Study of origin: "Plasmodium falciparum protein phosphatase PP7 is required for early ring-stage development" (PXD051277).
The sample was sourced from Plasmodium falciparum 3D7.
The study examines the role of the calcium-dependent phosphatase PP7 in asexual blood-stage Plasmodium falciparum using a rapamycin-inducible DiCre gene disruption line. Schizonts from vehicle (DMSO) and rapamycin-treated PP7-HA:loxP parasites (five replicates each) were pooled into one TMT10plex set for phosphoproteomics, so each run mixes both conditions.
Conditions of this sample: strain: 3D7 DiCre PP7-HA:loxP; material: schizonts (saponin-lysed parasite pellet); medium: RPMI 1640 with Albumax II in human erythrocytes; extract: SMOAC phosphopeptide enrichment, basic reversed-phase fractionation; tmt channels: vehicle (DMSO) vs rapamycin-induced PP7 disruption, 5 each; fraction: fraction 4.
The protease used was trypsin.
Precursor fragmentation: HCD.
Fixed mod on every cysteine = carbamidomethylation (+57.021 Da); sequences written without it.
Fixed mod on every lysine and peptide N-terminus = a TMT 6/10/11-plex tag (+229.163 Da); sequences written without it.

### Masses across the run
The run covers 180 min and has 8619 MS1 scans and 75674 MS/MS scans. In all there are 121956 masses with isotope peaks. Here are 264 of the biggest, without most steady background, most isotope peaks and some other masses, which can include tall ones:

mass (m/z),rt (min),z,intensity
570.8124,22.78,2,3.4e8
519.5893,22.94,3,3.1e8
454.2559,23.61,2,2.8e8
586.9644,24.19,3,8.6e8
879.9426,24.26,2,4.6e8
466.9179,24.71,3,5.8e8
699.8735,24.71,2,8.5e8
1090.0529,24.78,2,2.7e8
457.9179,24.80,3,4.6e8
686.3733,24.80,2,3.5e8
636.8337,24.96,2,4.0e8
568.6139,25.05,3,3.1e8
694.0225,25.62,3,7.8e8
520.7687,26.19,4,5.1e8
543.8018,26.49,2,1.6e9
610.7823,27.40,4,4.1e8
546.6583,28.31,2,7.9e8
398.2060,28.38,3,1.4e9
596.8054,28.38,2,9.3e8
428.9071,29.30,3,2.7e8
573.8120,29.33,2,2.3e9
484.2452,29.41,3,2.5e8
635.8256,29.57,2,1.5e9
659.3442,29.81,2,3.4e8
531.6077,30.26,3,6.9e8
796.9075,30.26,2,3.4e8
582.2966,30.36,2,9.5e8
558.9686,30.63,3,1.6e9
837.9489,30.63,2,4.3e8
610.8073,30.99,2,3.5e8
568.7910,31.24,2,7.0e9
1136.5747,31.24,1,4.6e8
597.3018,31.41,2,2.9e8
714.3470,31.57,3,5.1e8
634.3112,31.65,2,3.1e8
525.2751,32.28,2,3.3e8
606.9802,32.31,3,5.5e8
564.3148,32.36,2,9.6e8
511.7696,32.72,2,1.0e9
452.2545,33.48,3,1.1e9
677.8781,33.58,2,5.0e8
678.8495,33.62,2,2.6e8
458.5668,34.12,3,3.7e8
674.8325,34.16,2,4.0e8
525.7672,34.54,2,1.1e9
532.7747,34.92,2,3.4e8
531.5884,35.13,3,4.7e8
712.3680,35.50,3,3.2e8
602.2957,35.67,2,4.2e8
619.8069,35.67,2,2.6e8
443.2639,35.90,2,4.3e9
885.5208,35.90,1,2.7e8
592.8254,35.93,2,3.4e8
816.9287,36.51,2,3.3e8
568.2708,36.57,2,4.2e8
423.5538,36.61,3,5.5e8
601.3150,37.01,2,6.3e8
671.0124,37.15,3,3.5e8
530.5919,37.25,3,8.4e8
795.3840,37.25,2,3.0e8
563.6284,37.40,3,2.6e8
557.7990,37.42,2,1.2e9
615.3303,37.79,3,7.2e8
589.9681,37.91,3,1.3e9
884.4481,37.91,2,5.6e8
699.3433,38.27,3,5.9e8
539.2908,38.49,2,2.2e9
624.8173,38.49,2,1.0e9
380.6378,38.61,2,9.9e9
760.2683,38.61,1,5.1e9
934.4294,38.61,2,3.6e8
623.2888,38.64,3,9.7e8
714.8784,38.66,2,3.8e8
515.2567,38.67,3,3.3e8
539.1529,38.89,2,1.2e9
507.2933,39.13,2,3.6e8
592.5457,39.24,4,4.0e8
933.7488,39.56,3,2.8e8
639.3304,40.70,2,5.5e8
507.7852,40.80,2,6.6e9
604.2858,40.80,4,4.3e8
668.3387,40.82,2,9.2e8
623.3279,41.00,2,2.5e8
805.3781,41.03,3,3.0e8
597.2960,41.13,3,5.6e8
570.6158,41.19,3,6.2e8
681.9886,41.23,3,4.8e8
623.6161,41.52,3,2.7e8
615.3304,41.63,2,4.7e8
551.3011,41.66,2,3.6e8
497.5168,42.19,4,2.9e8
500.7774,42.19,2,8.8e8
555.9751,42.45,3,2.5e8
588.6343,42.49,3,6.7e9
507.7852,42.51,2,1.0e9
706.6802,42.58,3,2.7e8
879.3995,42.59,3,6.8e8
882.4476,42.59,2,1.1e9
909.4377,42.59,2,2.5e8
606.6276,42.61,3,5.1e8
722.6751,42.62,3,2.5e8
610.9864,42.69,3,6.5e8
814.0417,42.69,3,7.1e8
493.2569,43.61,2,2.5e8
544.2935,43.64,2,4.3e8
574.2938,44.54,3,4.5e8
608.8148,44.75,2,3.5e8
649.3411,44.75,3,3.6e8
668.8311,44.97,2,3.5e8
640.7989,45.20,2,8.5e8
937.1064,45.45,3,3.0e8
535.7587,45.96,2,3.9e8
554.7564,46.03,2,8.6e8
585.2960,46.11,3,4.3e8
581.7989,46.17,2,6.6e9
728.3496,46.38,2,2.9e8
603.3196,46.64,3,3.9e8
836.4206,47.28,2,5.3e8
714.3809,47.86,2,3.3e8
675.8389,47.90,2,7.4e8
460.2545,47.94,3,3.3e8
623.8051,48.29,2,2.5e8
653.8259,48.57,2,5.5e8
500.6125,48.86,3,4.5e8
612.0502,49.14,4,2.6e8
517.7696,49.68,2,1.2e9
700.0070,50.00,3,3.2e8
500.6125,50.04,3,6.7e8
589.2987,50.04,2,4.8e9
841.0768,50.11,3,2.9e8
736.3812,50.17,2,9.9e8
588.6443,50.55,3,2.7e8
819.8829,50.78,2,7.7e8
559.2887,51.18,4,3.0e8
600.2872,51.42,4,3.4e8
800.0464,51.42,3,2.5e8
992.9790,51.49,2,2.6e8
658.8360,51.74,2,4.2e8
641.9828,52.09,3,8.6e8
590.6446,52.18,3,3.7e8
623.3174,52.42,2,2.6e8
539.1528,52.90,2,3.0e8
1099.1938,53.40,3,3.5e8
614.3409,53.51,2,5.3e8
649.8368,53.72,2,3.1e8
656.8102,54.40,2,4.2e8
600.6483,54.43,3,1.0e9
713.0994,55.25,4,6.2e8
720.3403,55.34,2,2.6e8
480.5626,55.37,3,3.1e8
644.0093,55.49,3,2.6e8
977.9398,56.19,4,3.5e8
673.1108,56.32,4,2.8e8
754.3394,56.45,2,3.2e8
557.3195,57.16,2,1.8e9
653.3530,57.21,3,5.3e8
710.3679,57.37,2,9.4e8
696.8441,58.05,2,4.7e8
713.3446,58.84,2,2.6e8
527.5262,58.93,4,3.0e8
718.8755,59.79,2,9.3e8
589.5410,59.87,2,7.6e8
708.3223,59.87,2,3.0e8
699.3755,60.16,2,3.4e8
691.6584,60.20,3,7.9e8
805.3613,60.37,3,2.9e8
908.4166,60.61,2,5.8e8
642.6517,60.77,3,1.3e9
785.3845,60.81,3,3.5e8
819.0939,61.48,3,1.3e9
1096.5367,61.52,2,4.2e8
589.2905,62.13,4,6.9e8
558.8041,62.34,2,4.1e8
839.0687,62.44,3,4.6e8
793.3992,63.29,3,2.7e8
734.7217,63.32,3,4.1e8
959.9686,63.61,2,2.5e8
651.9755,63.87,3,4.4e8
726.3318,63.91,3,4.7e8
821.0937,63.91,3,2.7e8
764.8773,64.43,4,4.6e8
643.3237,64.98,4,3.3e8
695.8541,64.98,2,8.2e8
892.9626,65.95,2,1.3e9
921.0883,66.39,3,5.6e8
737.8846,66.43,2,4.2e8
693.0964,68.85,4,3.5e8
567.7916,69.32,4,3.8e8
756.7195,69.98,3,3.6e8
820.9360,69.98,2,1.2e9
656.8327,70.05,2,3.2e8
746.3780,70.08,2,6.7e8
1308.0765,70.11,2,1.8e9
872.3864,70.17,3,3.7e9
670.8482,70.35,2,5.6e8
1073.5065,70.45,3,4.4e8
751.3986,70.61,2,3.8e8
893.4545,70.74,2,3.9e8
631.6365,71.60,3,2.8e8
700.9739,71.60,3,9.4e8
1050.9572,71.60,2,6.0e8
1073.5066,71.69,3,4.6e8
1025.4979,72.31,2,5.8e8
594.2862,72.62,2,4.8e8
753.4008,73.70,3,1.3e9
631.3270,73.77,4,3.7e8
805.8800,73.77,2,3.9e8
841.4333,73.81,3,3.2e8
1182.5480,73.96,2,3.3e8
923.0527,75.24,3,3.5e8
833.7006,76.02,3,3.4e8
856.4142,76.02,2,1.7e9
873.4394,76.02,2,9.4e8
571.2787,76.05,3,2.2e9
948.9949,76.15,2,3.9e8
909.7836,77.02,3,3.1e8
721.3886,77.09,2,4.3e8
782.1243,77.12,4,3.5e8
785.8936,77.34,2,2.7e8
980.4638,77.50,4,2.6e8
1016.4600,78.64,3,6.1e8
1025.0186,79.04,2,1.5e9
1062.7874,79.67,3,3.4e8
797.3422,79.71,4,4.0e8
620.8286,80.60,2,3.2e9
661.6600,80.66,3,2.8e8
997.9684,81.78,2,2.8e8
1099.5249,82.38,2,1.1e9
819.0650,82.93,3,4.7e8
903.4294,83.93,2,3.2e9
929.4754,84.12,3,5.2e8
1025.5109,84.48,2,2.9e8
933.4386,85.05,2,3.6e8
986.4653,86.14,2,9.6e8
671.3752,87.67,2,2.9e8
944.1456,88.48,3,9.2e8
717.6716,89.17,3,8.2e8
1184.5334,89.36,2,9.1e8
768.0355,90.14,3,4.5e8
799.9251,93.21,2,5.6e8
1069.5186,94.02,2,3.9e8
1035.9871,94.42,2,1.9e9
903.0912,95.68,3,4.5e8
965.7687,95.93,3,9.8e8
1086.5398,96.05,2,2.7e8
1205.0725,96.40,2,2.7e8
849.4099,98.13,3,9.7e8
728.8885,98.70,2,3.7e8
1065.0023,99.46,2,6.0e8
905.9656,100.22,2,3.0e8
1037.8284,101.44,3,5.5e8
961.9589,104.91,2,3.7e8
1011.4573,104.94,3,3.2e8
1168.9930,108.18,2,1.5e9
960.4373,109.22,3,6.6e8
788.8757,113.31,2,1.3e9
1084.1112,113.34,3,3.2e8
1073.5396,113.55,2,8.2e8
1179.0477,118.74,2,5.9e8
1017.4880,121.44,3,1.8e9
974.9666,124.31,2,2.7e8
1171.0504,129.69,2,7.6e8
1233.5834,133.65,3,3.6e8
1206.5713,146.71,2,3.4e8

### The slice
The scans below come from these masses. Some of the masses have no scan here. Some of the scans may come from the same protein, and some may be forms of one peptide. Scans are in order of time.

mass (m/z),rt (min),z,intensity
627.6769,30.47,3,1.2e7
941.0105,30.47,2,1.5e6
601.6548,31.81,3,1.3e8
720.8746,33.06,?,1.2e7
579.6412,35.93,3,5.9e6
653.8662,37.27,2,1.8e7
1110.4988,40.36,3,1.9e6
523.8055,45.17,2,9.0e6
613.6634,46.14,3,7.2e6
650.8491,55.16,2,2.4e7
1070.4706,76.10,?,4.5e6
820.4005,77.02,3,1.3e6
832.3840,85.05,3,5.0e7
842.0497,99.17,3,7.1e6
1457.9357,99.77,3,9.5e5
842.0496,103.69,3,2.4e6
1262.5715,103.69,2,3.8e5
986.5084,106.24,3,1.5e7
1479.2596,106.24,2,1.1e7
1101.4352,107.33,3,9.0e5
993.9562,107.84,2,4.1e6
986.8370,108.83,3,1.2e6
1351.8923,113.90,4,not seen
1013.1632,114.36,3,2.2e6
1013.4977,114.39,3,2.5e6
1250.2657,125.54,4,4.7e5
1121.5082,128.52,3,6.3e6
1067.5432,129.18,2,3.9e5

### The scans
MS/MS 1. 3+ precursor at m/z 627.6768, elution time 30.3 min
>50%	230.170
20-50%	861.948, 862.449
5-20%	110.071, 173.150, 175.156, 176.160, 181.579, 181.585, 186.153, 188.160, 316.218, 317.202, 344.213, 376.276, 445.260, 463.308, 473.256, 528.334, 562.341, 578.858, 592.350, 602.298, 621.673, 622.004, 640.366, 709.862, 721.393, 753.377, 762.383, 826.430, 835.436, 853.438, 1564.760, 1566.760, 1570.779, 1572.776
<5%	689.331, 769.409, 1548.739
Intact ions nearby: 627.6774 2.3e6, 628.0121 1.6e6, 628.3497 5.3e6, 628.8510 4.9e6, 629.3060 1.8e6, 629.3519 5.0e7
Best hit: NEESKNEESK - high, 99%
From: Rhoptry-associated membrane antigen (PF3D7_0707300, C0H4M0)
Assignments:
m/z 230.170: cleaved tag
m/z 316.218: a(1)
m/z 344.213: b(1)
m/z 376.276: y(1)
m/z 445.260: a(2)
m/z 463.308: y(2)
m/z 473.256: b(2)
m/z 592.350: y(3)
m/z 602.298: b(3)
m/z 621.673: precursor-H2O+++
m/z 622.004: precursor-NH3+++
m/z 640.366: y(7)++
m/z 689.331: b(4)
m/z 709.862: b(8)++
m/z 721.393: y(4)
m/z 753.377: b(9)++
m/z 769.409: y(9)++
m/z 835.436: y(5)

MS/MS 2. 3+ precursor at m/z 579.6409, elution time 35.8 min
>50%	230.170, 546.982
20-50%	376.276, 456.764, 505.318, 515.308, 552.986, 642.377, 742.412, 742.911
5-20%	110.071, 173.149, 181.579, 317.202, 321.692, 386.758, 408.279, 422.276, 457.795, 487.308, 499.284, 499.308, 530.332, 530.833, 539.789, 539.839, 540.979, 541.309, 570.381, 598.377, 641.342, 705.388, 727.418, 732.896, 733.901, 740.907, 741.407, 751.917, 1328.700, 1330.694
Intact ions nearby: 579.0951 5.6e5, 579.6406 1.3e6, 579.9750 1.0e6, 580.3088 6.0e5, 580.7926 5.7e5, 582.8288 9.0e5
Best hit: SLS[Phospho]VENRHEK - fairly high, 95%
From: Uncharacterized protein (PF3D7_1326500, A0A5K1K847)
Assignments:
m/z 110.071: immonium H
m/z 230.170: cleaved tag
m/z 317.202: b(1)
m/z 321.692: y(3)++
m/z 376.276: y(1)
m/z 456.764: y(5)++
m/z 487.308: y(2)-H2O
m/z 499.284: b(7)-H3PO4++
m/z 499.308: b(3)-H3PO4
m/z 505.318: y(2)
m/z 546.982: precursor-H3PO4+++
m/z 598.377: b(4)-H3PO4
m/z 642.377: y(3)
m/z 727.418: b(5)-H3PO4

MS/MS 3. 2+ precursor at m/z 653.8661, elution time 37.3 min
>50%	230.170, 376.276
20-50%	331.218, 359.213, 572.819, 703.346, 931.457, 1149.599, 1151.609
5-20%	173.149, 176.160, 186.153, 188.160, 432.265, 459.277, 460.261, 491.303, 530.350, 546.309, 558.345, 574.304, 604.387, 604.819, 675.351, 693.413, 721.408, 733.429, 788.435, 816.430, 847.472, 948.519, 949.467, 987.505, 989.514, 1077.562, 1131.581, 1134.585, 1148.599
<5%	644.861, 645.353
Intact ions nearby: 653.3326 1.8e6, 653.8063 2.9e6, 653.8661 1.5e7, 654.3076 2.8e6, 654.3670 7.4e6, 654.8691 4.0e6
Best hit: ETNELDK - high, 99%
From: Rhoptry-associated membrane antigen (PF3D7_0707300, C0H4M0)
Assignments:
m/z 230.170: cleaved tag
m/z 331.218: a(1)
m/z 359.213: b(1)
m/z 376.276: y(1)
m/z 432.265: a(2)
m/z 460.261: b(2)
m/z 491.303: y(2)
m/z 546.309: a(3)
m/z 574.304: b(3)
m/z 604.387: y(3)
m/z 644.861: precursor-H2O++
m/z 645.353: precursor-NH3++
m/z 675.351: a(4)
m/z 703.346: b(4)
m/z 733.429: y(4)
m/z 788.435: a(5)
m/z 816.430: b(5)
m/z 847.472: y(5)
m/z 931.457: b(6)
m/z 948.519: y(6)

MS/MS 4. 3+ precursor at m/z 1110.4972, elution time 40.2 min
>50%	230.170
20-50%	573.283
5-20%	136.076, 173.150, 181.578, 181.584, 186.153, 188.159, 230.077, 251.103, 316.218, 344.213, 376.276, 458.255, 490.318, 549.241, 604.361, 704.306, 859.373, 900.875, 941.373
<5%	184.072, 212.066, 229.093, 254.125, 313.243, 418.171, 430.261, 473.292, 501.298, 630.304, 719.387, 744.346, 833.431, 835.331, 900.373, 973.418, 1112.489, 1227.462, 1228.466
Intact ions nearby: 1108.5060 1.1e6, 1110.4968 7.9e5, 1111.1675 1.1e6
Best hit: NNDGNDNRYDYNDLQNNNNNDNNK - high, 99%
From: Uncharacterized membrane protein (PF07_0086, Q8IBP1)
Assignments:
m/z 136.076: immonium Y
m/z 229.093: int. NN
m/z 230.077: int. ND
m/z 230.170: cleaved tag
m/z 316.218: a(1)
m/z 344.213: b(1)
m/z 376.276: y(1)
m/z 430.261: a(2)
m/z 458.255: b(2)
m/z 473.292: y(2)-NH3
m/z 490.318: y(2)
m/z 549.241: int. DNRY
m/z 573.283: b(3)
m/z 604.361: y(3)
m/z 630.304: b(4)
m/z 704.306: b(10)++
m/z 719.387: y(4)
m/z 744.346: b(5)
m/z 833.431: y(5)
m/z 859.373: b(6)
m/z 900.373: b(13)++
m/z 900.875: b(13)++ iso1
m/z 973.418: b(7)
m/z 1112.489: b(8)-NH3

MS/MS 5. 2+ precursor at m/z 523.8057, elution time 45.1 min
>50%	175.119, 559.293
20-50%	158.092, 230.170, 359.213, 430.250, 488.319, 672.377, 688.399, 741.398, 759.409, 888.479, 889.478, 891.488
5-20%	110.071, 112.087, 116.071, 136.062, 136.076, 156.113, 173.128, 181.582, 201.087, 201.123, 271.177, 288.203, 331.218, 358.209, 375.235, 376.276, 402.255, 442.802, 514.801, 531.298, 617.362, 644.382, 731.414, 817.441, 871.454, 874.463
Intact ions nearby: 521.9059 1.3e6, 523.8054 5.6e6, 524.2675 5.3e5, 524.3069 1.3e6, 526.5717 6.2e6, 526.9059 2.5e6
Best hit: EAEISLR - high, 99%
From: Receptor for activated c kinase (PF3D7_0826700, Q8IBA0)
Assignments:
m/z 112.087: immonium R-NH3
m/z 158.092: y(1)-NH3
m/z 173.128: int. IS-CO
m/z 175.119: y(1)
m/z 201.087: int. AE
m/z 201.123: int. IS
m/z 230.170: cleaved tag
m/z 271.177: y(2)-NH3
m/z 288.203: y(2)
m/z 331.218: a(1)
m/z 358.209: y(3)-NH3
m/z 359.213: b(1)
m/z 375.235: y(3)
m/z 402.255: a(2)
m/z 430.250: b(2)
m/z 488.319: y(4)
m/z 514.801: precursor-H2O++
m/z 531.298: a(3)
m/z 559.293: b(3)
m/z 617.362: y(5)
m/z 644.382: a(4)
m/z 672.377: b(4)
m/z 688.399: y(6)
m/z 731.414: a(5)
m/z 741.398: b(5)-H2O
m/z 759.409: b(5)

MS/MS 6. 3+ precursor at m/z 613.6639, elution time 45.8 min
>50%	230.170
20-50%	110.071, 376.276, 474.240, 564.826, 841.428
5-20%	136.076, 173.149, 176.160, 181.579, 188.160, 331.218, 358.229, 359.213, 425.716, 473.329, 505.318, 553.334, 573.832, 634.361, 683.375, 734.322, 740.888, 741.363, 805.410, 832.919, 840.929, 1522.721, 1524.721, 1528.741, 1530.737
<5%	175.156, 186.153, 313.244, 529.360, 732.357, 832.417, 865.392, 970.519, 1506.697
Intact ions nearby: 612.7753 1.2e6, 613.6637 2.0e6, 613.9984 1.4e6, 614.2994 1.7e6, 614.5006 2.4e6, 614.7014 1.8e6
Best hit: EDMENKEEK - high, 99%
From: Rhoptry-associated membrane antigen (PF3D7_0707300, C0H4M0)
Assignments:
m/z 230.170: cleaved tag
m/z 331.218: a(1)
m/z 359.213: b(1)
m/z 376.276: y(1)
m/z 474.240: b(2)
m/z 505.318: y(2)
m/z 553.334: y(5)++
m/z 634.361: y(3)
m/z 683.375: y(7)++
m/z 732.357: b(8)++
m/z 734.322: b(4)
m/z 740.888: y(8)++

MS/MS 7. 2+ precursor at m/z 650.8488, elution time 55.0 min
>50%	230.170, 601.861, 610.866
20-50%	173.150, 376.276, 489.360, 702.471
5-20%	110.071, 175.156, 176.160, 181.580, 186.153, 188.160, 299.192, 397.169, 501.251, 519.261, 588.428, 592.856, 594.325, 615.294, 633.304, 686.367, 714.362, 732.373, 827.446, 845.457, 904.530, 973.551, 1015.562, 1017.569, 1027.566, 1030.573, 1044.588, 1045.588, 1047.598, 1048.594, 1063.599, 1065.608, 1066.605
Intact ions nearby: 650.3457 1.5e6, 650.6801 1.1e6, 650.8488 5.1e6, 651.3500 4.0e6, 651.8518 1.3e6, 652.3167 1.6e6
Best hit: S[Phospho]SDNVLK - high, 99%
From: Uncharacterized membrane protein (PF07_0086, Q8IBP1)
Assignments:
m/z 230.170: cleaved tag
m/z 376.276: y(1)
m/z 397.169: b(1)
m/z 489.360: y(2)
m/z 501.251: b(3)-H3PO4
m/z 588.428: y(3)
m/z 601.861: precursor-H3PO4++
m/z 615.294: b(4)-H3PO4
m/z 702.471: y(4)
m/z 714.362: b(5)-H3PO4
m/z 827.446: b(6)-H3PO4
m/z 904.530: y(6)

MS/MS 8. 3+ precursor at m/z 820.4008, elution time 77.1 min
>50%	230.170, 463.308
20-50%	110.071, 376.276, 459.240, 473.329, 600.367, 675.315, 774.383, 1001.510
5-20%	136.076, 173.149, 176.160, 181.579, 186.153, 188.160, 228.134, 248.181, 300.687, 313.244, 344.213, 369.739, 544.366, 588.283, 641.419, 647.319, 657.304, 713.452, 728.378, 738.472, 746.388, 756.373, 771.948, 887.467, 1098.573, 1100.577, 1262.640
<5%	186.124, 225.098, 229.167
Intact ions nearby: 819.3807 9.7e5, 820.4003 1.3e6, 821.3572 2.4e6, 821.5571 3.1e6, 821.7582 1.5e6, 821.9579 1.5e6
Best hit: NDESVINVYDS[Phospho]SNLHSK - low, 55%; NDESVINVYDSS[Phospho]NLHSK - low, 40%; NDESVINVY[Phospho]DSSNLHSK - very low, 5%
Too few site-determining ions to place the modification firmly.
From: Uncharacterized protein (PF3D7_1326500, A0A5K1K847)
Assignments, taking the likeliest candidate:
m/z 110.071: immonium H
m/z 136.076: immonium Y
m/z 225.098: int. HS
m/z 228.134: int. IN
m/z 230.170: cleaved tag
m/z 300.687: y(3)++
m/z 344.213: b(1)
m/z 376.276: y(1)
m/z 459.240: b(2)
m/z 463.308: y(2)
m/z 588.283: b(3)
m/z 600.367: y(3)
m/z 647.319: a(4)
m/z 657.304: b(4)-H2O
m/z 675.315: b(4)
m/z 713.452: y(4)
m/z 746.388: a(5)
m/z 756.373: b(5)-H2O
m/z 774.383: b(5)
m/z 887.467: b(6)
m/z 1001.510: b(7)
m/z 1098.573: y(8)-H3PO4
m/z 1100.577: b(8)

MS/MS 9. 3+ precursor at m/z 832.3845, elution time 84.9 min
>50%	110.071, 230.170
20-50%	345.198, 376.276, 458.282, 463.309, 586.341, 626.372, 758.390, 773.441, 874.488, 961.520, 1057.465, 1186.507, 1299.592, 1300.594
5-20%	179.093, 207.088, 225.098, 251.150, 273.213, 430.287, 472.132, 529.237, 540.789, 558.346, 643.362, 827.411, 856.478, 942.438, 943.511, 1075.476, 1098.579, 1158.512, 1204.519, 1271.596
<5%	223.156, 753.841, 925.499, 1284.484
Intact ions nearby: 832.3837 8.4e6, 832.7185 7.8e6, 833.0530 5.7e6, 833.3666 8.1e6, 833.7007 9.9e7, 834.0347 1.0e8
Best hit: DLQGDS[Phospho]DDELHSTFYSK - high, 99%
From: Rhoptry-associated membrane antigen (PF3D7_0707300, C0H4M0)
Assignments:
m/z 110.071: immonium H
m/z 207.088: int. HS-H2O
m/z 223.156: y(2)-H2O++
m/z 225.098: int. HS
m/z 230.170: cleaved tag
m/z 251.150: int. LH
m/z 345.198: b(1)
m/z 376.276: y(1)
m/z 430.287: a(2)
m/z 458.282: b(2)
m/z 463.309: y(2)
m/z 540.789: y(7)-H2O++
m/z 558.346: a(3)
m/z 586.341: b(3)
m/z 626.372: y(3)
m/z 643.362: b(4)
m/z 758.390: b(5)
m/z 773.441: y(4)
m/z 827.411: b(6)-H3PO4
m/z 856.478: y(5)-H2O
m/z 874.488: y(5)
m/z 942.438: b(7)-H3PO4
m/z 943.511: y(6)-H2O
m/z 961.520: y(6)
m/z 1057.465: b(8)-H3PO4
m/z 1098.579: y(7)
m/z 1186.507: b(9)-H3PO4
m/z 1284.484: b(9)
m/z 1299.592: b(10)-H3PO4
m/z 1300.594: b(10)-H3PO4 iso1

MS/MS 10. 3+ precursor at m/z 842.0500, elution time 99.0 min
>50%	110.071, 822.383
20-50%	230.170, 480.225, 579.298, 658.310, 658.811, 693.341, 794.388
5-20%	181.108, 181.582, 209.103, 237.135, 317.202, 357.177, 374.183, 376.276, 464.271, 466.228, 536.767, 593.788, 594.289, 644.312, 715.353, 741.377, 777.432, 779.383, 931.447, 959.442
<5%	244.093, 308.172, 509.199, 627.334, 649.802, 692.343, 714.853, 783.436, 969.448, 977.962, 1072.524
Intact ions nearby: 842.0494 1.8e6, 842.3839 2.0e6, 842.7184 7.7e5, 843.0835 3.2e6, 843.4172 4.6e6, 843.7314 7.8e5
Best hit: SFDNEHLNEIQNVS[Phospho]DVHAF - high, 99%
From: Rhoptry-associated membrane antigen (PF3D7_0707300, C0H4M0)
Assignments:
m/z 110.071: immonium H
m/z 181.108: int. HA-CO
m/z 209.103: int. HA
m/z 230.170: cleaved tag
m/z 237.135: int. VH
m/z 244.093: int. NE
m/z 308.172: int. VHA
m/z 317.202: b(1)
m/z 357.177: int. LNE
m/z 374.183: y(3)
m/z 464.271: b(2)
m/z 480.225: b(6)++
m/z 536.767: b(7)++
m/z 579.298: b(3)
m/z 593.788: b(8)++
m/z 594.289: b(8)++ iso1
m/z 649.802: b(9)-NH3++
m/z 658.310: b(9)++
m/z 658.811: b(9)++ iso1
m/z 693.341: b(4)
m/z 714.853: b(10)++
m/z 715.353: b(10)++ iso1
m/z 794.388: a(5)
m/z 822.383: b(5)
m/z 931.447: a(6)
m/z 959.442: b(6)
m/z 1072.524: b(7)

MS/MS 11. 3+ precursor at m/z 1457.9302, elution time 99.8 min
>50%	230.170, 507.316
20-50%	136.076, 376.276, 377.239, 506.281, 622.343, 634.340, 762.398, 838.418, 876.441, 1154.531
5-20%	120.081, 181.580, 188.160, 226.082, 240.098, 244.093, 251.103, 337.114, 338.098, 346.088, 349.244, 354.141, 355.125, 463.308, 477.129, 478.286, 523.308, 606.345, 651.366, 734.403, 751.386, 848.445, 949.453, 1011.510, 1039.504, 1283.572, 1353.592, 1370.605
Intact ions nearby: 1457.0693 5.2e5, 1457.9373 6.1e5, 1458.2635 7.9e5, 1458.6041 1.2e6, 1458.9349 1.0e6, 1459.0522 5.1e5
Best hit: FEQQNYDESYMDDDYEQNEEFNDNNQSEDMK - fairly high, 90%
From: Rhoptry-associated membrane antigen (PF3D7_0707300, C0H4M0)
Assignments:
m/z 120.081: immonium F
m/z 136.076: immonium Y
m/z 226.082: int. NE-H2O
m/z 230.170: cleaved tag
m/z 244.093: int. NE
m/z 251.103: int. SY
m/z 346.088: int. DDD
m/z 349.244: a(1)
m/z 376.276: y(1)
m/z 377.239: b(1)
m/z 477.129: int. MDDD
m/z 478.286: a(2)
m/z 506.281: b(2)
m/z 507.316: y(2)
m/z 606.345: a(3)
m/z 622.343: y(3)
m/z 634.340: b(3)
m/z 734.403: a(4)
m/z 751.386: y(4)
m/z 762.398: b(4)
m/z 838.418: y(5)
m/z 848.445: a(5)
m/z 876.441: b(5)
m/z 949.453: y(6)-NH3
m/z 1011.510: a(6)
m/z 1039.504: b(6)
m/z 1154.531: b(7)
m/z 1283.572: b(8)
m/z 1370.605: b(9)

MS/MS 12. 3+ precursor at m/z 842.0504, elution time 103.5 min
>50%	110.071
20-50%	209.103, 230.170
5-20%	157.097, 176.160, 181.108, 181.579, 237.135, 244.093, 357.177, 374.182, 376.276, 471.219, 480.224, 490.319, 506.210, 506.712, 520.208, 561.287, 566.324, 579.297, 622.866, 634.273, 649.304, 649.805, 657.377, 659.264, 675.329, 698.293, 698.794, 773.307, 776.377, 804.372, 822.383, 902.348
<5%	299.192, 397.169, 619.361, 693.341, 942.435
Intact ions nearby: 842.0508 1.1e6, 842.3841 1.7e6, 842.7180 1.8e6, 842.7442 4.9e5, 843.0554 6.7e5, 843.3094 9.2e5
Best hit: S[Phospho]FDNEHLNEIQNVSDVHAF - fairly high, 90%
From: Rhoptry-associated membrane antigen (PF3D7_0707300, C0H4M0)
Assignments:
m/z 110.071: immonium H
m/z 181.108: int. HA-CO
m/z 209.103: int. HA
m/z 230.170: cleaved tag
m/z 237.135: int. VH
m/z 244.093: int. NE
m/z 357.177: int. LNE
m/z 374.182: y(3)
m/z 397.169: b(1)
m/z 471.219: b(6)-H3PO4++
m/z 520.208: b(6)++
m/z 561.287: b(3)-H3PO4
m/z 649.304: b(9)-H3PO4++
m/z 649.805: b(9)-H3PO4++ iso1
m/z 659.264: b(3)
m/z 675.329: b(4)-H3PO4
m/z 698.293: b(9)++
m/z 773.307: b(4)
m/z 804.372: b(5)-H3PO4
m/z 902.348: b(5)

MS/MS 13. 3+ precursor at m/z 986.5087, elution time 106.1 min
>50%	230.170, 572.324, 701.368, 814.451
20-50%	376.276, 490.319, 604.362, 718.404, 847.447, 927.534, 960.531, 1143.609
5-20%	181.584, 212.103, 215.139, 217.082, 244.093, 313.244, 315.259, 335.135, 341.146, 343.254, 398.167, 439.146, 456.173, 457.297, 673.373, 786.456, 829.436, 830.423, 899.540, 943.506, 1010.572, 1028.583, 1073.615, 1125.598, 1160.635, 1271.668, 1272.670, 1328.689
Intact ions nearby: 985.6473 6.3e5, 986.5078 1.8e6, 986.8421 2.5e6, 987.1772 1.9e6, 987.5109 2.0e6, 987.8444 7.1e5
Best hit: INDELLTDQGPNEDTLLENNNK - high, 99%
From: Rhoptry-associated membrane antigen (PF3D7_0707300, C0H4M0)
Assignments:
m/z 212.103: int. PN
m/z 215.139: int. LT
m/z 217.082: int. TD
m/z 230.170: cleaved tag
m/z 244.093: int. DQ
m/z 315.259: a(1)
m/z 341.146: int. PNE
m/z 343.254: b(1)
m/z 376.276: y(1)
m/z 398.167: int. DQGP
m/z 456.173: int. PNED
m/z 457.297: b(2)
m/z 490.319: y(2)
m/z 572.324: b(3)
m/z 604.362: y(3)
m/z 673.373: a(4)
m/z 701.368: b(4)
m/z 718.404: y(4)
m/z 786.456: a(5)
m/z 814.451: b(5)
m/z 829.436: y(5)-H2O
m/z 830.423: y(5)-NH3
m/z 847.447: y(5)
m/z 899.540: a(6)
m/z 927.534: b(6)
m/z 943.506: y(6)-NH3
m/z 960.531: y(6)
m/z 1010.572: b(7)-H2O
m/z 1028.583: b(7)
m/z 1073.615: y(7)
m/z 1125.598: b(8)-H2O
m/z 1143.609: b(8)
m/z 1271.668: b(9)
m/z 1272.670: y(9)-NH3
m/z 1328.689: b(10)

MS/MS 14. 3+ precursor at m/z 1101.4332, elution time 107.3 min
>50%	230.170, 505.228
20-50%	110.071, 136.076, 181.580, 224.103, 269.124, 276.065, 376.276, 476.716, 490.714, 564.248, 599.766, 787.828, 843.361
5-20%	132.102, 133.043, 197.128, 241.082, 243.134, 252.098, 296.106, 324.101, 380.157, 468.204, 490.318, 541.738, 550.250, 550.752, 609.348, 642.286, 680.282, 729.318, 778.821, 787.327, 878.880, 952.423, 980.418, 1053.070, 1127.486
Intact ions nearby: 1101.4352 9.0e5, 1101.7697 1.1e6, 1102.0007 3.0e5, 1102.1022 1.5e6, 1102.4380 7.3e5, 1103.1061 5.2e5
Best hit: CDHSNHFACTNLCYVCDYES[Phospho]AQEI - low, 50%; CDHSNHFACTNLCY[Phospho]VCDYESAQEI - very low, 20%; CDHSNHFACTNLCYVCDY[Phospho]ESAQEI - very low, 20%
Too few site-determining ions to place the modification firmly.
From: Uncharacterized membrane protein (PF07_0086, Q8IBP1)
Assignments, taking the likeliest candidate:
m/z 110.071: immonium H
m/z 132.102: y(1)
m/z 133.043: immonium C(cam)
m/z 136.076: immonium Y
m/z 230.170: cleaved tag
m/z 243.134: y(2)-H2O
m/z 276.065: int. CD
m/z 296.106: int. CY-CO
m/z 324.101: int. CY
m/z 490.714: b(6)++
m/z 505.228: b(2)
m/z 564.248: b(7)++
m/z 599.766: b(8)++
m/z 642.286: b(3)
m/z 729.318: b(4)
m/z 787.327: b(11)++
m/z 787.828: b(11)++ iso1
m/z 843.361: b(5)
m/z 952.423: a(6)
m/z 980.418: b(6)
m/z 1127.486: b(7)

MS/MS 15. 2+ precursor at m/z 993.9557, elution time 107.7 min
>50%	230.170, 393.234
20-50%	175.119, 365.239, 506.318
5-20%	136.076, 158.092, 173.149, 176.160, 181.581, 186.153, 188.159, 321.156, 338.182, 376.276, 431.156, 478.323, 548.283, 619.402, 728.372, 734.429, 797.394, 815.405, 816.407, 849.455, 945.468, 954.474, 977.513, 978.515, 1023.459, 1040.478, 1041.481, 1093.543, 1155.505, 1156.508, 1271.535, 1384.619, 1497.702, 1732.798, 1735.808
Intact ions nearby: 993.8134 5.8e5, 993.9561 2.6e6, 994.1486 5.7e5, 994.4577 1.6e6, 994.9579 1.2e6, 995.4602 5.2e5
Best hit: YIIDDQDS[Phospho]YNLYR - high, 99%
From: Uncharacterized membrane protein (PF07_0086, Q8IBP1)
Assignments:
m/z 136.076: immonium Y
m/z 158.092: y(1)-NH3
m/z 175.119: y(1)
m/z 230.170: cleaved tag
m/z 321.156: y(2)-NH3
m/z 338.182: y(2)
m/z 365.239: a(1)
m/z 393.234: b(1)
m/z 478.323: a(2)
m/z 506.318: b(2)
m/z 548.283: y(4)-NH3
m/z 619.402: b(3)
m/z 728.372: y(5)
m/z 734.429: b(4)
m/z 797.394: y(6)-H3PO4
m/z 849.455: b(5)
m/z 977.513: b(6)
m/z 978.515: b(6) iso1
m/z 1040.478: y(8)-H3PO4
m/z 1155.505: y(9)-H3PO4

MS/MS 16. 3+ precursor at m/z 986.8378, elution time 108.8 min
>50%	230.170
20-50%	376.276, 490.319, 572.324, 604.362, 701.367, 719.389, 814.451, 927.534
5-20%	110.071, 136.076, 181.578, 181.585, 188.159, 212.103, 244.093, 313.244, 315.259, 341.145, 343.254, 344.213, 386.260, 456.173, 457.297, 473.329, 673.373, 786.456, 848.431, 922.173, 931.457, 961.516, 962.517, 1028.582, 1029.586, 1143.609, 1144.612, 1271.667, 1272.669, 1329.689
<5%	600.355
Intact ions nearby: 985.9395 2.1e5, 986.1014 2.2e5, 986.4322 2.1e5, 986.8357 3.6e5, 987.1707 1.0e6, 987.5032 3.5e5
Relative to scan 13, this peptide measures about 0.99 Da heavier. The peaks in common include scan 13's b(5), b(6), b(7), b(8), b(9), y(1), y(2) and y(3). Moved by the same mass: that scan's y(4) to 719.389, y(5) to 848.431, y(6) to 961.516.
Best hit: INDELLTDQGPNEDTLLEN[Deamidated]NNK - high, 98%
From: Rhoptry-associated membrane antigen (PF3D7_0707300, C0H4M0)
Assignments:
m/z 212.103: int. PN
m/z 230.170: cleaved tag
m/z 244.093: int. DQ
m/z 315.259: a(1)
m/z 341.145: int. PNE
m/z 343.254: b(1)
m/z 376.276: y(1)
m/z 456.173: int. PNED
m/z 457.297: b(2)
m/z 490.319: y(2)
m/z 572.324: b(3)
m/z 604.362: y(3)
m/z 673.373: a(4)
m/z 701.367: b(4)
m/z 719.389: y(4)
m/z 786.456: a(5)
m/z 814.451: b(5)
m/z 848.431: y(5)
m/z 927.534: b(6)
m/z 961.516: y(6)
m/z 962.517: y(6) iso1
m/z 1028.582: b(7)
m/z 1029.586: b(7) iso1
m/z 1143.609: b(8)
m/z 1144.612: b(8) iso1
m/z 1271.667: b(9)
m/z 1272.669: y(9)-H2O

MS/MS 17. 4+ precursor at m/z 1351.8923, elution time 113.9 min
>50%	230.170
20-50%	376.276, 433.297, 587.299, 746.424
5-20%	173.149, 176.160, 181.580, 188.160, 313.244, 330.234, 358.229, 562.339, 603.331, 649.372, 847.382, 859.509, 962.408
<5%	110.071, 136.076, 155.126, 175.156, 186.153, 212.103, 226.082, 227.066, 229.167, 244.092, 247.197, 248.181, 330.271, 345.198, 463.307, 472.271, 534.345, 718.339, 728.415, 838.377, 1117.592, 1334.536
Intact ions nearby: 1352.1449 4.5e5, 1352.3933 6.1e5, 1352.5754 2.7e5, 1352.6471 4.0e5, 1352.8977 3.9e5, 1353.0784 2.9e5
Best hit: QNDMEDQEDNEEYKFEEENKEDLLDVQQDEELPSEGK - fairly high, 90%
From: Rhoptry-associated membrane antigen (PF3D7_0707300, C0H4M0)
Assignments:
m/z 136.076: immonium Y
m/z 230.170: cleaved tag
m/z 244.092: int. DQ
m/z 330.234: a(1)
m/z 358.229: b(1)
m/z 376.276: y(1)
m/z 433.297: y(2)
m/z 472.271: b(2)
m/z 562.339: y(3)
m/z 587.299: b(3)
m/z 649.372: y(4)
m/z 718.339: b(4)
m/z 728.415: y(5)-H2O
m/z 746.424: y(5)
m/z 847.382: b(5)
m/z 859.509: y(6)
m/z 962.408: b(6)
m/z 1117.592: y(8)
m/z 1334.536: b(9)

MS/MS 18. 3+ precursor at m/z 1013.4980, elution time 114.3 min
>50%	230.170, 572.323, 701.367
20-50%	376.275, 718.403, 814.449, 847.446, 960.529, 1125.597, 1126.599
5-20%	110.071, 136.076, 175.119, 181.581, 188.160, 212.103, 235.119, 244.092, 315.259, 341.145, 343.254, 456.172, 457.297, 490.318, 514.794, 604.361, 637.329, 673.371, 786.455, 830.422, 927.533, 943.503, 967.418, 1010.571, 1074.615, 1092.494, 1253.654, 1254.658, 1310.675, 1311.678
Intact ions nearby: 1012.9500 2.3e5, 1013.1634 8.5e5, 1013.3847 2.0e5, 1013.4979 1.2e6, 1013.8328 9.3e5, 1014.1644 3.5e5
Best hit: INDELLT[Phospho]DQGPNEDTLLENNNK with an M+1 precursor - medium, 80%; INDELLTDQGPNEDT[Phospho]LLENNNK with an M+1 precursor - very low, 15%
Too few site-determining ions to place the modification firmly.
From: Rhoptry-associated membrane antigen (PF3D7_0707300, C0H4M0)
Assignments, taking the likeliest candidate:
m/z 212.103: int. PN
m/z 230.170: cleaved tag
m/z 244.092: int. DQ
m/z 315.259: a(1)
m/z 341.145: int. PNE
m/z 343.254: b(1)
m/z 376.275: y(1)
m/z 456.172: int. PNED
m/z 457.297: b(2)
m/z 490.318: y(2)
m/z 572.323: b(3)
m/z 604.361: y(3)
m/z 673.371: a(4)
m/z 701.367: b(4)
m/z 718.403: y(4)
m/z 786.455: a(5)
m/z 814.449: b(5)
m/z 830.422: y(5)-NH3
m/z 847.446: y(5)
m/z 927.533: b(6)
m/z 943.503: y(6)-NH3
m/z 960.529: y(6)
m/z 1010.571: b(7)-H3PO4
m/z 1125.597: b(8)-H3PO4
m/z 1126.599: b(8)-H3PO4 iso1
m/z 1253.654: b(9)-H3PO4
m/z 1254.658: b(9)-H3PO4 iso1
m/z 1310.675: b(10)-H3PO4
m/z 1311.678: b(10)-H3PO4 iso1

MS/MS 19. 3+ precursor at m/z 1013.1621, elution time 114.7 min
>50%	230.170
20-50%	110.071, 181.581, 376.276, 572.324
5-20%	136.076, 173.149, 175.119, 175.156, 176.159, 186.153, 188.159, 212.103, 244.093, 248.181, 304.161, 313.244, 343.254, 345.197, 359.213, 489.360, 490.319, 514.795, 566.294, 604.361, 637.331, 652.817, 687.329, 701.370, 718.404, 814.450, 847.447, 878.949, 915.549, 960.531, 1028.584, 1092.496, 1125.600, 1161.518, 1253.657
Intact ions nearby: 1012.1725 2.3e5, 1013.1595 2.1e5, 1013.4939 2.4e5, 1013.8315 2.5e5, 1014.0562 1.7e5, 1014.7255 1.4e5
Compared with scan 13, this peptide measures about 79.96 Da heavier. Recurring here: that scan's b(5), b(7), y(1), y(2), y(3), y(4), y(5) and y(6).
Best hit: INDELLTDQGPNEDT[Phospho]LLENNNK - fairly high, 85%; INDELLT[Phospho]DQGPNEDTLLENNNK - very low, 15%
Too few site-determining ions to place the modification firmly.
From: Rhoptry-associated membrane antigen (PF3D7_0707300, C0H4M0)
Assignments, taking the likeliest candidate:
m/z 230.170: cleaved tag
m/z 343.254: b(1)
m/z 376.276: y(1)
m/z 490.319: y(2)
m/z 572.324: b(3)
m/z 604.361: y(3)
m/z 701.370: b(4)
m/z 718.404: y(4)
m/z 814.450: b(5)
m/z 847.447: y(5)
m/z 960.531: y(6)
m/z 1028.584: b(7)
m/z 1125.600: b(8)-H2O
m/z 1253.657: b(9)-H2O

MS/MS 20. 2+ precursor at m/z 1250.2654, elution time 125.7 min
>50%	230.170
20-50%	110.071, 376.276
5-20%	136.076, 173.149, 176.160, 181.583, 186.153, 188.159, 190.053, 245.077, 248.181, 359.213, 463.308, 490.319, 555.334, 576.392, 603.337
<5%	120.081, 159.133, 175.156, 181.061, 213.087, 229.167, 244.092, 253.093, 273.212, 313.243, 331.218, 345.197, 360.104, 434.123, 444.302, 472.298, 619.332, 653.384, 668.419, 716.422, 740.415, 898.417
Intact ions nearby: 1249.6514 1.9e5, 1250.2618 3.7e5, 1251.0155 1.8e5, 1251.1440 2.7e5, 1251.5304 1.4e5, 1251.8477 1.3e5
Best hit: no confident match

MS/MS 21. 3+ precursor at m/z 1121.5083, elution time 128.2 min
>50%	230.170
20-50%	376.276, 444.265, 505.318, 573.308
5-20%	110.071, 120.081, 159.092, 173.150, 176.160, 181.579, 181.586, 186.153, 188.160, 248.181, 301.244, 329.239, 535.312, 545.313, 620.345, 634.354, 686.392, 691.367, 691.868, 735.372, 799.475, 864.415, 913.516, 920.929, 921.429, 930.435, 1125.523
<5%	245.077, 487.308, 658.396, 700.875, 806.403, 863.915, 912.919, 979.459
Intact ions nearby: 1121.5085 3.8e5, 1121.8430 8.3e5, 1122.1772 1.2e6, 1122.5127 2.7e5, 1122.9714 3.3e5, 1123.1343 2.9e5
Best hit: VDEILNRQS[Phospho]DNDDDWIFNEDDEK - high, 99%
From: Uncharacterized membrane protein (PF07_0086, Q8IBP1)
Assignments:
m/z 120.081: immonium F
m/z 159.092: immonium W
m/z 230.170: cleaved tag
m/z 245.077: int. DE
m/z 301.244: a(1)
m/z 329.239: b(1)
m/z 376.276: y(1)
m/z 444.265: b(2)
m/z 487.308: y(2)-H2O
m/z 505.318: y(2)
m/z 535.312: b(7)++
m/z 545.313: a(3)
m/z 573.308: b(3)
m/z 620.345: y(3)
m/z 658.396: a(4)
m/z 686.392: b(4)
m/z 691.367: b(10)-H3PO4++
m/z 691.868: b(10)-H3PO4++ iso1
m/z 735.372: y(4)
m/z 799.475: b(5)
m/z 864.415: y(5)
m/z 913.516: b(6)
m/z 920.929: b(14)-H3PO4++
m/z 1125.523: y(7)

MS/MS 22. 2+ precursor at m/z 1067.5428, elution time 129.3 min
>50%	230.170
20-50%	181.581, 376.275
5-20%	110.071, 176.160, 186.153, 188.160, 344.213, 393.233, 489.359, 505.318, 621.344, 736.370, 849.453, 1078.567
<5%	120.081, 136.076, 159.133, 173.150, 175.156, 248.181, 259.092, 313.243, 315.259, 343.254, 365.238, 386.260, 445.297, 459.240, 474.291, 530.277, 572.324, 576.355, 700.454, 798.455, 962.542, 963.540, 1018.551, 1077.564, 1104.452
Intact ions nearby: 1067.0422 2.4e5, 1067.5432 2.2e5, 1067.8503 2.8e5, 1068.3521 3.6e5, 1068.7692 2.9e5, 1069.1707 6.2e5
Best hit: YLDDLIDEEQT[Phospho]IK with an M+1 precursor - high, 99%
From: Rhoptry-associated membrane antigen (PF3D7_0707300, C0H4M0)
Assignments:
m/z 136.076: immonium Y
m/z 230.170: cleaved tag
m/z 365.238: a(1)
m/z 376.275: y(1)
m/z 393.233: b(1)
m/z 489.359: y(2)
m/z 621.344: b(3)
m/z 700.454: y(4)-H3PO4
m/z 736.370: b(4)
m/z 849.453: b(5)
m/z 962.542: b(6)
m/z 963.540: b(6) iso1
m/z 1077.564: b(7)
m/z 1078.567: b(7) iso1

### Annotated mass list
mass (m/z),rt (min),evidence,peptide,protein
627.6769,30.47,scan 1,NEESKNEESK,Rhoptry-associated membrane antigen (C0H4M0)
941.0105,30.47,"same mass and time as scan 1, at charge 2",NEESKNEESK,Rhoptry-associated membrane antigen (C0H4M0)
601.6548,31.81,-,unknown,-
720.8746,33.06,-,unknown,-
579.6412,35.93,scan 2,SLS[Phospho]VENRHEK,Uncharacterized protein (A0A5K1K847)
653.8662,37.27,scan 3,ETNELDK,Rhoptry-associated membrane antigen (C0H4M0)
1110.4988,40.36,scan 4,NNDGNDNRYDYNDLQNNNNNDNNK,PF07_0086
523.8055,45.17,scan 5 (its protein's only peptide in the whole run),EAEISLR,Receptor for activated c kinase (Q8IBA0) (rests on one peptide)
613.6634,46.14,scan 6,EDMENKEEK,Rhoptry-associated membrane antigen (C0H4M0)
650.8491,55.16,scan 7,S[Phospho]SDNVLK,PF07_0086
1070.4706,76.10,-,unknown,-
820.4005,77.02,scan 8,NDESVINVYDS[Phospho]SNLHSK (site uncertain),Uncharacterized protein (A0A5K1K847)
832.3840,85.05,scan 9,DLQGDS[Phospho]DDELHSTFYSK,Rhoptry-associated membrane antigen (C0H4M0)
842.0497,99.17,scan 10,SFDNEHLNEIQNVS[Phospho]DVHAF,Rhoptry-associated membrane antigen (C0H4M0)
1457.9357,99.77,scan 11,FEQQNYDESYMDDDYEQNEEFNDNNQSEDMK,Rhoptry-associated membrane antigen (C0H4M0)
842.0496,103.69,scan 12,S[Phospho]FDNEHLNEIQNVSDVHAF,Rhoptry-associated membrane antigen (C0H4M0)
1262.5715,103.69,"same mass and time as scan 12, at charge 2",S[Phospho]FDNEHLNEIQNVSDVHAF,Rhoptry-associated membrane antigen (C0H4M0)
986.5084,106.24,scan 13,INDELLTDQGPNEDTLLENNNK,Rhoptry-associated membrane antigen (C0H4M0)
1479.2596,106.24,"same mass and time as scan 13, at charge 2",INDELLTDQGPNEDTLLENNNK,Rhoptry-associated membrane antigen (C0H4M0)
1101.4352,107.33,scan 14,CDHSNHFACTNLCYVCDYES[Phospho]AQEI (site uncertain),PF07_0086
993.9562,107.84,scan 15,YIIDDQDS[Phospho]YNLYR,PF07_0086
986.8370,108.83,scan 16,INDELLTDQGPNEDTLLEN[Deamidated]NNK,Rhoptry-associated membrane antigen (C0H4M0)
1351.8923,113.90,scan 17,QNDMEDQEDNEEYKFEEENKEDLLDVQQDEELPSEGK,Rhoptry-associated membrane antigen (C0H4M0)
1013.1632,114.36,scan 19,INDELLTDQGPNEDT[Phospho]LLENNNK (site uncertain),Rhoptry-associated membrane antigen (C0H4M0)
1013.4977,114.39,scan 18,INDELLT[Phospho]DQGPNEDTLLENNNK with an M+1 precursor (site uncertain),Rhoptry-associated membrane antigen (C0H4M0)
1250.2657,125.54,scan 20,unknown,-
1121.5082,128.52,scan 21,VDEILNRQS[Phospho]DNDDDWIFNEDDEK,PF07_0086
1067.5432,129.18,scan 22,YLDDLIDEEQT[Phospho]IK with an M+1 precursor,Rhoptry-associated membrane antigen (C0H4M0)

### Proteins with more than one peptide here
- Scans 1, 3, 6, 9, 10, 11, 12, 13, 16, 17, 18, 19 and 22: 9 peptides of Rhoptry-associated membrane antigen (PF3D7_0707300, C0H4M0). These scans cover residues 333-342, 412-428, 521-557, 564-582, 589-601, 697-756 and 788-796 of its 861 residues.
- Scans 2 and 8: 2 peptides of Uncharacterized protein (PF3D7_1326500, A0A5K1K847). These scans cover residues 479-495 and 1436-1445 of its 2115 residues.
- Scans 4, 7, 14, 15 and 21: 5 peptides of Uncharacterized membrane protein (PF07_0086, Q8IBP1). These scans cover residues 45-51, 148-170, 174-197, 1242-1254 and 3436-3459 of its 3459 residues.